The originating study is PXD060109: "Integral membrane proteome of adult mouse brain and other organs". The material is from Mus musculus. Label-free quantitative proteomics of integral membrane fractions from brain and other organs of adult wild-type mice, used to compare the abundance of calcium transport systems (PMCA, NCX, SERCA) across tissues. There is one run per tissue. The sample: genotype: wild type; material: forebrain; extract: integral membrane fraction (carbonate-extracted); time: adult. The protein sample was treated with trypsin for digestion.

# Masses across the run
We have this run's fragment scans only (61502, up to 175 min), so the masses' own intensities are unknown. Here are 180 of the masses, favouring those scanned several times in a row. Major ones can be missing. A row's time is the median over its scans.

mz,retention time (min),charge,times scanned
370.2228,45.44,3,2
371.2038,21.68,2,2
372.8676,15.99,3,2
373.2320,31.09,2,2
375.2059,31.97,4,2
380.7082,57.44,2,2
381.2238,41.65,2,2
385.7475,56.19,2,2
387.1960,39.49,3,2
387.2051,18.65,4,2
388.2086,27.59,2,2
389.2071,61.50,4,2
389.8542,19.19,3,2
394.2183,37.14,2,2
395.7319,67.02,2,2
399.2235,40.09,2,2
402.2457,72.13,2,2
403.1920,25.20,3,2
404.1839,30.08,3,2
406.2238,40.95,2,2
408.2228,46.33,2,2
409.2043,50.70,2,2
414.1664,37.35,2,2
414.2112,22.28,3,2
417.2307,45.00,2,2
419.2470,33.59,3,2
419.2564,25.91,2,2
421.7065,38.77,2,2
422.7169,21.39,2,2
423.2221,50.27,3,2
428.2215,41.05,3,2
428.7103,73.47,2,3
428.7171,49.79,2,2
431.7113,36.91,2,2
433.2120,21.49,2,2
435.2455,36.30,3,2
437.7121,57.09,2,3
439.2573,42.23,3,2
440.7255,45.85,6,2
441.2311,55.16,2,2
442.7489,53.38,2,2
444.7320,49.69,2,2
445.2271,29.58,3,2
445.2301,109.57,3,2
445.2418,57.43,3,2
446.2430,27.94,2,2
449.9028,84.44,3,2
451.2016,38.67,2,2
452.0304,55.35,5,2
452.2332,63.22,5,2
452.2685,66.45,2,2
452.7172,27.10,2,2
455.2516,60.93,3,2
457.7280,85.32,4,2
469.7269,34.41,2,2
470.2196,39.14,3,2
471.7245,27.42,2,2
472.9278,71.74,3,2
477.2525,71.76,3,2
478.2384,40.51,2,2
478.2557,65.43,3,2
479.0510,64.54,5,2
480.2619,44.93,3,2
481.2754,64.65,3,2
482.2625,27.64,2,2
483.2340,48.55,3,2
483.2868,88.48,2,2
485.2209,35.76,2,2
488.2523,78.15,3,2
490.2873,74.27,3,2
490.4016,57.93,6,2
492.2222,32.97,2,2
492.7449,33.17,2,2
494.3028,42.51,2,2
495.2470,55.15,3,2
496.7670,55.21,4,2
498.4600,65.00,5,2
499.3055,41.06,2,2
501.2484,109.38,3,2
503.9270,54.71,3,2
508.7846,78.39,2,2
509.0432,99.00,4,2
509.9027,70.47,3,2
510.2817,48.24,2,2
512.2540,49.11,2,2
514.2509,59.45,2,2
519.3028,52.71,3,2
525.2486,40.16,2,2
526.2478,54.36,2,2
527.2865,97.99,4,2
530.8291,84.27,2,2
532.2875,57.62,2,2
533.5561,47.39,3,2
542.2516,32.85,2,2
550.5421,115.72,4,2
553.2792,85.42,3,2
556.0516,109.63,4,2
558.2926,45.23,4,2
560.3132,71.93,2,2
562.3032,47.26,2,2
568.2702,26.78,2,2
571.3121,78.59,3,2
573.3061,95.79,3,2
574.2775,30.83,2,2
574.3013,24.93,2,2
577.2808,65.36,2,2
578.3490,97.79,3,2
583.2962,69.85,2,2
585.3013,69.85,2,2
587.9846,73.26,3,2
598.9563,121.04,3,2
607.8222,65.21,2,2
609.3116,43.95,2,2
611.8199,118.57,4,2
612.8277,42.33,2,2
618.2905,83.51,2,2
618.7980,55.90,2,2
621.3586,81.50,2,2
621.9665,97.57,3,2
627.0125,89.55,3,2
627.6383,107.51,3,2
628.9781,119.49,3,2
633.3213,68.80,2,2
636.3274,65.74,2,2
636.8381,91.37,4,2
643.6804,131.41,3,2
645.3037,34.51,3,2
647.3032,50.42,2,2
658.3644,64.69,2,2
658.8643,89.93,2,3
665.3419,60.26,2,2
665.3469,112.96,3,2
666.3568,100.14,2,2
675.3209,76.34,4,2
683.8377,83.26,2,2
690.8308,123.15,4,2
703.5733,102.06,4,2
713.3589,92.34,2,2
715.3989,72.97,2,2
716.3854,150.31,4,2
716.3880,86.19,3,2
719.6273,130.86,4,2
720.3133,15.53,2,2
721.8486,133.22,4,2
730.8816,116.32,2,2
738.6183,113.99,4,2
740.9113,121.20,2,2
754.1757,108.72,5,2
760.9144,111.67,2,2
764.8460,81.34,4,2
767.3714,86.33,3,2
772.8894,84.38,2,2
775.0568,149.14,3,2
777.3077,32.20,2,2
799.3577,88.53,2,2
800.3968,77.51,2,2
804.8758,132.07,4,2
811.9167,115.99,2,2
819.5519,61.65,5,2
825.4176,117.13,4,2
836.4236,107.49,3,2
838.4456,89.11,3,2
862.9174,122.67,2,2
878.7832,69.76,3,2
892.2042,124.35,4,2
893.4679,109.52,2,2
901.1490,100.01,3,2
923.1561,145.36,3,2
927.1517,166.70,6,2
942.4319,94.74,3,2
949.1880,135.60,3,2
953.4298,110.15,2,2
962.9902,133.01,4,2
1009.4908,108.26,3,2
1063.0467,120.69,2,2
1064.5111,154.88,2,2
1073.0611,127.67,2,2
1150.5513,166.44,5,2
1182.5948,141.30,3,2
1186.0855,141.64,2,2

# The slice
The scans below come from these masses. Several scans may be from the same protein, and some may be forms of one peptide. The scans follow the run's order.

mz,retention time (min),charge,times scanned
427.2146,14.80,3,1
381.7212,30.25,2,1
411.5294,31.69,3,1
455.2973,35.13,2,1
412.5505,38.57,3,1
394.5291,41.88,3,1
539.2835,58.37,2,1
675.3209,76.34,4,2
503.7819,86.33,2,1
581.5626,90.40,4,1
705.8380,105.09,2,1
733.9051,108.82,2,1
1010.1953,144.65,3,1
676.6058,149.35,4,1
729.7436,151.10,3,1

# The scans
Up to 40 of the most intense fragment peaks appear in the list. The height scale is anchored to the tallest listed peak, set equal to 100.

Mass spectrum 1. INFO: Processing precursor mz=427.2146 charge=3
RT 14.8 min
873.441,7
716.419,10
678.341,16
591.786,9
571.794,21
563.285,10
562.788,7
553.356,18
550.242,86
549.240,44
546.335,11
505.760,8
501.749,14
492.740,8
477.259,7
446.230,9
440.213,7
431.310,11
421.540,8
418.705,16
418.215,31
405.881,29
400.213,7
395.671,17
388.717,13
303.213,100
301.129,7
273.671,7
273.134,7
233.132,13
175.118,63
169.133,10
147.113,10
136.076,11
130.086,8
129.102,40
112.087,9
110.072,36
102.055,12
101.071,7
Peak assignments: y2 = 303.21 | y1-H2O = 129.10 | precursor-CH4SO+++ = 405.88 | y8-NH3++ = 501.75 | a2 = 233.13 | y6++ = 388.72 | imm(E) = 102.06 | y3 = 431.31 | y4 = 546.34 | y1 = 147.11 | y7++ = 446.23 | imm(R-NH3) = 112.09 | y1-NH3 = 130.09 | precursor-NH3+++ = 421.54 | y4++ = 273.67 | y7-H2O = 873.44 | b4-CH4SO = 440.21 | imm(Q) = 101.07
Interpretation: M[+15.9949]LQDTEDKRK
Confidence: 0.99
Could also be: -

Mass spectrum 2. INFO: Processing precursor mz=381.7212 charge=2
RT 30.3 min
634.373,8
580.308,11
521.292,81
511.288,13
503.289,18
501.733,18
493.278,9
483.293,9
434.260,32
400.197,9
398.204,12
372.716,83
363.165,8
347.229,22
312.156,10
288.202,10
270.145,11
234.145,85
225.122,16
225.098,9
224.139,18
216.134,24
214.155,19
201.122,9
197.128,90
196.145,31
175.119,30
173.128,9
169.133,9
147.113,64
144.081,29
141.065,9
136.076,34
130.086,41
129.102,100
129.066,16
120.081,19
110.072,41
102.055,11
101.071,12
Peak assignments: y1-H2O = 129.10 | y2 = 234.15 | precursor-H2O++ = 372.72 | y5 = 521.29 | y1 = 147.11 | y1-NH3 = 130.09 | y4 = 434.26 | y2-H2O = 216.13 | y3 = 347.23 | a2 = 214.16 | b2-H2O = 224.14 | b2-NH3 = 225.12 | b5-H2O = 511.29 | a1 = 101.07 | b4-H2O = 398.20 | b3-NH3 = 312.16 | LS-CO internal = 173.13 | LS internal = 201.12 | y6 = 634.37
Interpretation: QLSSLSK
Confidence: 0.99
Could also be: -

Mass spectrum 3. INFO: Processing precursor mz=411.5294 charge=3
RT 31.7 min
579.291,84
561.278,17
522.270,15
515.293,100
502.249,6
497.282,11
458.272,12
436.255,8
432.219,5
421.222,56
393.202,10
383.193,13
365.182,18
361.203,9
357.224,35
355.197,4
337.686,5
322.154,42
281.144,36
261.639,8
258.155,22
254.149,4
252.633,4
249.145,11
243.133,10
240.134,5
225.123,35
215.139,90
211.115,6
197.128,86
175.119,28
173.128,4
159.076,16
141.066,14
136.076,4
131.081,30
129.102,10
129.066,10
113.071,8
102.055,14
Peak assignments: -
Interpretation: unknown

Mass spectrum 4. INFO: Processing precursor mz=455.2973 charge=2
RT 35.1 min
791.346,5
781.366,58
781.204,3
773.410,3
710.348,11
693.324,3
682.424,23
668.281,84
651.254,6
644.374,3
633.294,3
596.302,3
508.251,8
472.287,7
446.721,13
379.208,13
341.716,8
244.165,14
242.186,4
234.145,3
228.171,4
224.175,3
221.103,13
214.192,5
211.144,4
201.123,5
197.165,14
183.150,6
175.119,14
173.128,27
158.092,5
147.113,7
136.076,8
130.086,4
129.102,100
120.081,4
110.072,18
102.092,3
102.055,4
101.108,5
Peak assignments: y6 = 682.42 | y1 = 175.12 | y6++ = 341.72 | y4 = 472.29 | imm(K) = 101.11 | y1-NH3 = 158.09 | b2 = 228.17 | b2-NH3 = 211.14
Interpretation: VKPIVTPR
Confidence: 0.30
Could also be: other (0.70)
Apparently also in the isolation window: KIC[+57.0215]EGFR/2 at m/z 455.23, with b2 = 242.19 | y3 = 379.21 | y4 = 508.25 | y5 = 668.28 | y6 = 781.37

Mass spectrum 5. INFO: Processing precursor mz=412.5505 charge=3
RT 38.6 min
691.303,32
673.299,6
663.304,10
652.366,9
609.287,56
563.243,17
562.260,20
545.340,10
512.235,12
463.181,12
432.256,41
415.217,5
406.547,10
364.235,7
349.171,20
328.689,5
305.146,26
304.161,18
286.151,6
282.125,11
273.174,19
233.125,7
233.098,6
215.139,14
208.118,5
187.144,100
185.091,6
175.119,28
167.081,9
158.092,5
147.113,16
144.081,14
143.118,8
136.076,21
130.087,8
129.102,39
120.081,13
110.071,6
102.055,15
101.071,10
Peak assignments: y3 = 432.26 | b5 = 691.30 | y1 = 175.12 | b4 = 562.26 | y4++ = 273.17 | y2 = 304.16 | a1 = 102.06 | imm(F) = 120.08 | a5 = 663.30 | y4 = 545.34 | precursor-H2O+++ = 406.55 | b2 = 286.15 | b5-H2O = 673.30 | y5-H2O++ = 328.69 | y3-NH3++ = 208.12 | y1-NH3 = 158.09
Interpretation: ERFEEIKER
Confidence: 0.99
Could also be: -

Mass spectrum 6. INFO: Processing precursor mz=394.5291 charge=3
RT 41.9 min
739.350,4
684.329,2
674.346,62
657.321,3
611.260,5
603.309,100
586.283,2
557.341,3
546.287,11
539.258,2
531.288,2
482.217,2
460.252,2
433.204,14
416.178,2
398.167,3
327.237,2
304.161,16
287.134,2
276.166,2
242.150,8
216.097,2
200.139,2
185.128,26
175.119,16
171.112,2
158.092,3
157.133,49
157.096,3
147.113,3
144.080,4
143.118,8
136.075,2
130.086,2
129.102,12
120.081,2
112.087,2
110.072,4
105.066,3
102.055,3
Peak assignments: y1 = 175.12 | y4 = 611.26 | y5 = 739.35 | y1-NH3 = 158.09 | imm(E) = 102.06 | imm(F) = 120.08 | y8-NH3++ = 539.26 | imm(R-NH3) = 112.09 | y3 = 482.22 | b2 = 216.10
Interpretation: SQNLKEC[+57.0215]FR
Confidence: 0.90
Could also be: -

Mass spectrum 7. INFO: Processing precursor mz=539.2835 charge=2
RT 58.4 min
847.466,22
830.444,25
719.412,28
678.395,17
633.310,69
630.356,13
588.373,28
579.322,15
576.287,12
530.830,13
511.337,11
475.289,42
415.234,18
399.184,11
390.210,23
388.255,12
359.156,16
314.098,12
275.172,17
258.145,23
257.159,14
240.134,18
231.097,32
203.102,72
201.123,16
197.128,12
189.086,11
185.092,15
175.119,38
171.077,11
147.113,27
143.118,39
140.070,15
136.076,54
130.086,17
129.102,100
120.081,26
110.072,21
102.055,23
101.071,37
Peak assignments: y1-H2O = 129.10 | a2 = 203.10 | y4 = 475.29 | imm(Q) = 101.07 | b2 = 231.10 | y5 = 588.37 | y6 = 719.41 | y1 = 147.11 | y7-NH3 = 830.44 | imm(E) = 102.06 | y2-NH3 = 258.15 | y7 = 847.47 | y7-H2O++ = 415.23 | y1-NH3 = 130.09 | y2 = 275.17 | b3 = 359.16 | y2-H2O = 257.16 | y3 = 388.26
Interpretation: TEQMISIQK
Confidence: 0.99
Could also be: -

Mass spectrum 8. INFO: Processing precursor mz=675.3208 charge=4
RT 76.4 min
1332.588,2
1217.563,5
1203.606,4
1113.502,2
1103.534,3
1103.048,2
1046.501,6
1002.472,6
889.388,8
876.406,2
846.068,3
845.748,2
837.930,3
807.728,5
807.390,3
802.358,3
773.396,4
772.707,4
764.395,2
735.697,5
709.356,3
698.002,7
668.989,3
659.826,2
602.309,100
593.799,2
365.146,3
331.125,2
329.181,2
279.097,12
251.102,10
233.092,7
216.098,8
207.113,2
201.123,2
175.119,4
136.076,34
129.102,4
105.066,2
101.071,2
Peak assignments: y10++ = 602.31 | imm(Y) = 136.08 | b2 = 279.10 | a2 = 251.10 | SQ internal = 216.10 | y18+++ = 698.00 | y18++ = 1046.50 | y19+++ = 735.70 | y21+++ iso1 = 807.73 | y10 = 1203.61 | y13++ = 773.40 | y1 = 175.12 | y14++ = 837.93 | y17+++ = 668.99 | y12++ = 709.36 | y21+++ = 807.39 | y11++ = 659.83 | imm(Q) = 101.07 | y6 = 764.40 | y10-NH3++ = 593.80 | DSQ internal = 331.13 | y22+++ = 845.75 | y19++ = 1103.05 | LS internal = 201.12 | SQL internal = 329.18
Interpretation: YDSQLSSNEEKVDPGERPESYLR
Confidence: 0.99
Could also be: -

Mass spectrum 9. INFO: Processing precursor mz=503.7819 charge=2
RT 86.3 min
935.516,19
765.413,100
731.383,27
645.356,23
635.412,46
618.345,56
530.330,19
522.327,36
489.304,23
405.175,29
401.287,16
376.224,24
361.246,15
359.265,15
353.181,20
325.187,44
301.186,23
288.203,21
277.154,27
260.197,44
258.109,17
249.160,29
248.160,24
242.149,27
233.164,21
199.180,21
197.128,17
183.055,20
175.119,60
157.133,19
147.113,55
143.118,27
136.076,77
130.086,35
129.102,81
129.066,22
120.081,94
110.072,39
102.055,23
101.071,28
Peak assignments: y6 = 765.41 | imm(F) = 120.08 | y1-H2O = 129.10 | y5 = 618.35 | y1 = 147.11 | y1-NH3 = 130.09 | FEQ internal = 405.18 | a2 = 101.07 | b3 = 242.15 | y2 = 248.16 | imm(E) = 102.06 | y4 = 489.30 | b2 = 129.07 | y8 = 935.52 | y3 = 361.25
Interpretation: AGLFEQITK
Confidence: 0.99
Could also be: -

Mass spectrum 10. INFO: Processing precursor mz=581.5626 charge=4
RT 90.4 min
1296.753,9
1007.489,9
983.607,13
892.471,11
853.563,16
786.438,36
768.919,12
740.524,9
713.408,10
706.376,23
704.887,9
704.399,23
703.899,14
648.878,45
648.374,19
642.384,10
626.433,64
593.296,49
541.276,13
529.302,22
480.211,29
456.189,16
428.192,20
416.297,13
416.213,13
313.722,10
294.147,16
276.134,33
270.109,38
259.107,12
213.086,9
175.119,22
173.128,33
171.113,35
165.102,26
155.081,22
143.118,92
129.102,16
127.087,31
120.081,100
Peak assignments: -
Interpretation: no confident match
Some peaks fit a peptide that may have been co-isolated: GPDWILGEM[+15.9949]K/2 at m/z 581.28, with b2 = 155.08 | b3 = 270.11 | y2 = 294.15 | b4 = 456.19 | y4 = 480.21 | y5 = 593.30 | y6 = 706.38 | y8 = 1007.49

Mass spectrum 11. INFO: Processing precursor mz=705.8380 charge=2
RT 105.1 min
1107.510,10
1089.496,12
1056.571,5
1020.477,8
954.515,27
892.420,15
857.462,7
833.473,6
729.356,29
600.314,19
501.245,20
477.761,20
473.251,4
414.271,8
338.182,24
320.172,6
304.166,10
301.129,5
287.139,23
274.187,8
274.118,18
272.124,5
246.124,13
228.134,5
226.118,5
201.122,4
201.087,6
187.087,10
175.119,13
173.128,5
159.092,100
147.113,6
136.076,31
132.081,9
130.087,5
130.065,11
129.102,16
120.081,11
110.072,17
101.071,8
Peak assignments: imm(W) = 159.09 | imm(Y) = 136.08 | b6 = 729.36 | b3 = 338.18 | b4 = 501.25 | b5 = 600.31 | SW internal = 274.12 | imm(H) = 110.07 | b7 = 892.42 | SW-CO internal = 246.12 | b9-H2O = 1089.50 | y2 = 304.17 | b9 = 1107.51 | b8 = 1020.48 | imm(Q) = 101.07 | b3-H2O = 320.17 | a2 = 173.13 | HY internal = 301.13 | b2 = 201.12 | a4 = 473.25
Interpretation: SLHYVEYQSWV
Confidence: 0.99
Could also be: -

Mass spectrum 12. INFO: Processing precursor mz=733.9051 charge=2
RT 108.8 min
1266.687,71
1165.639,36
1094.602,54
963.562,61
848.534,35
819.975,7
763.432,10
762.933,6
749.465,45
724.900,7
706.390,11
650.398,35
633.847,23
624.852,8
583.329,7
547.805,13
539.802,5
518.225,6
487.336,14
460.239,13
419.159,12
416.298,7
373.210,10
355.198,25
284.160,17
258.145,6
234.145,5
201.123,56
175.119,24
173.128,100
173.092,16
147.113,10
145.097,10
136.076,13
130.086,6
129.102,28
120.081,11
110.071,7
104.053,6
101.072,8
Peak assignments: a2 = 173.13 | y11 = 1266.69 | y8 = 963.56 | b2 = 201.12 | y9 = 1094.60 | y6 = 749.47 | y10 = 1165.64 | y7 = 848.53 | y5 = 650.40 | b4-H2O = 355.20 | y1 = 175.12 | y11++ = 633.85 | b3-H2O = 284.16 | TA internal = 173.09 | y4 = 487.34 | imm(Y) = 136.08 | y9++ = 547.81 | TAMD internal = 419.16 | b4 = 373.21 | TA-CO internal = 145.10 | y10++ = 583.33 | y3 = 416.30 | precursor-H2O++ = 724.90 | imm(M) = 104.05
Interpretation: TVTAMDVVYALKR
Confidence: 0.99
Could also be: -

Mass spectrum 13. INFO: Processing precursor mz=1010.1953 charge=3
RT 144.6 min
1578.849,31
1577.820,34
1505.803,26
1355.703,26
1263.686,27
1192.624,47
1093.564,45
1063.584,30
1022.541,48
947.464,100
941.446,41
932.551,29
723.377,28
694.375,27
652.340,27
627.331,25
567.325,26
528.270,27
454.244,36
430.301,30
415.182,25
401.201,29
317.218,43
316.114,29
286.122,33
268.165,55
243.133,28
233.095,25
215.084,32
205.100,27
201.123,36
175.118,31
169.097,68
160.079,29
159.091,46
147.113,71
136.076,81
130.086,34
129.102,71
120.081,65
Peak assignments: imm(Y) = 136.08 | y1 = 147.11 | y1-H2O = 129.10 | imm(F) = 120.08 | y10 = 1192.62 | y3 = 317.22 | LS internal = 201.12 | y1-NH3 = 130.09 | b3-H2O = 286.12 | b2-H2O = 215.08 | y13-H2O = 1578.85 | y9 = 1063.58 | y4 = 430.30 | y8 = 932.55 | ASEL internal = 401.20 | EL internal = 243.13 | a2 = 205.10 | b13++ = 652.34 | y11 = 1355.70 | b2 = 233.10
Interpretation: MTASAASELILSKEQLYEMFQNILGIK
Confidence: 0.90
Could also be: -

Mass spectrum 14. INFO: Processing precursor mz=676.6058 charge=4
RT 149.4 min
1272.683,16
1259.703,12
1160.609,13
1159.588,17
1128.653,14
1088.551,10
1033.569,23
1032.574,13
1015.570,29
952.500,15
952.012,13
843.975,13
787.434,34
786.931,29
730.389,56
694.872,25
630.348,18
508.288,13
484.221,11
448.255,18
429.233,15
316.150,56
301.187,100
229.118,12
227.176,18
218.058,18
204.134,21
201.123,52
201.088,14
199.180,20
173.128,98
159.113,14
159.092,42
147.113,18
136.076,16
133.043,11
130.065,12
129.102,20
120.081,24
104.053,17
Peak assignments: y3 = 301.19 | a2 = 173.13 | y13++ = 730.39 | b3 = 316.15 | b2 = 201.12 | imm(W) = 159.09 | y14++ iso1 = 787.43 | y14++ = 786.93 | y9 = 1015.57 | y12++ = 694.87 | imm(F) = 120.08 | y2 = 204.13 | IL-CO internal = 199.18 | y1-H2O = 129.10 | IL internal = 227.18 | y4 = 448.26 | GC[+57.0215] internal = 218.06 | y11++ = 630.35 | y1 = 147.11 | imm(M) = 104.05 | b4 = 429.23 | AE internal = 201.09 | y10 = 1128.65 | y9++ = 508.29 | ID internal = 229.12 | y11 = 1259.70 | imm(C(cam)) = 133.04
Interpretation: SIDIWSVGC[+57.0215]ILAEMLSNRPIFPGK
Confidence: 0.99
Could also be: -

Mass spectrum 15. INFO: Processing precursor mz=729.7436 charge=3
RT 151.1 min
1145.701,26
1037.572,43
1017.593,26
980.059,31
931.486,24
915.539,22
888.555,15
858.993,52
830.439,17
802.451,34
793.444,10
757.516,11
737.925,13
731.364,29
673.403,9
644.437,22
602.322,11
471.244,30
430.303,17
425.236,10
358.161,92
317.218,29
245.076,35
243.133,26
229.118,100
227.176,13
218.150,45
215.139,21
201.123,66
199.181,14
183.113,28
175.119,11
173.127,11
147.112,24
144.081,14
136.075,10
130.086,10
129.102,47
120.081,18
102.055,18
Peak assignments: b2 = 229.12 | b3 = 358.16 | a2 = 201.12 | y15++ = 858.99 | y1-H2O = 129.10 | y2 = 218.15 | y18++ = 1037.57 | DE internal = 245.08 | y14++ = 802.45 | y17++ = 980.06 | b4 = 471.24 | y3 = 317.22 | y10 = 1145.70 | EL internal = 243.13 | y9 = 1017.59 | y1 = 147.11 | y6 = 644.44 | y16++ = 915.54 | IT internal = 215.14 | imm(E) = 102.06 | y4 = 430.30 | y8 = 888.56 | LI-CO internal = 199.18 | y13++ = 737.93 | LI internal = 227.18 | y7 = 757.52 | y14-H2O++ = 793.44 | y1-NH3 = 130.09 | y12++ = 673.40
Interpretation: IDELIEETVKEMITLLVAK
Confidence: 0.99
Could also be: -

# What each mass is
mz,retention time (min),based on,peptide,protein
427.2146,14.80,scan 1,M[+15.9949]LQDTEDKRK,Wasf1 (or a close relative)
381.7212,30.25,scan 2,QLSSLSK,Wasf1 (or a close relative)
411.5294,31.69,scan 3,unknown,-
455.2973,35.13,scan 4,VKPIVTPR (only a guess),"Gda, if the peptide is right"
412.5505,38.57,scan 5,ERFEEIKER,Cadps
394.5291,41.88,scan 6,SQNLKEC[+57.0215]FR,Ngef
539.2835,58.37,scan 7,TEQMISIQK,Ngef
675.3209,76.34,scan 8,YDSQLSSNEEKVDPGERPESYLR,Slc39a6
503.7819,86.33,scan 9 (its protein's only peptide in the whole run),AGLFEQITK,Neto2 (rests on one peptide)
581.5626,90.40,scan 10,unknown,-
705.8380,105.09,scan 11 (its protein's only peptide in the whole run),SLHYVEYQSWV,RP23-163L4.1-010 (rests on one peptide)
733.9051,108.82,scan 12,TVTAMDVVYALKR,H4c1
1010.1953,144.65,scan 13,MTASAASELILSKEQLYEMFQNILGIK,Cadps
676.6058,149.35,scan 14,SIDIWSVGC[+57.0215]ILAEMLSNRPIFPGK,Mapk1 (or a close relative)
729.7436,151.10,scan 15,IDELIEETVKEMITLLVAK,Cadps

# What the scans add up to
- Scans 1 and 2: 2 peptides of Actin-binding protein WASF1 (Wasf1, Q8R5H6). These scans cover residues 40-46 and 165-174 of its 559 residues. Each could also come from a close relative.
- Scans 5, 13 and 15: 3 peptides of Calcium-dependent secretion activator 1 (Cadps, Q80TJ1). These scans cover residues 256-282, 779-787 and 1168-1186 of its 1355 residues.
- Scans 6 and 7: 2 peptides of Ephexin-1 (Ngef, Q8CHT1). These scans cover residues 464-472 and 678-686 of its 710 residues.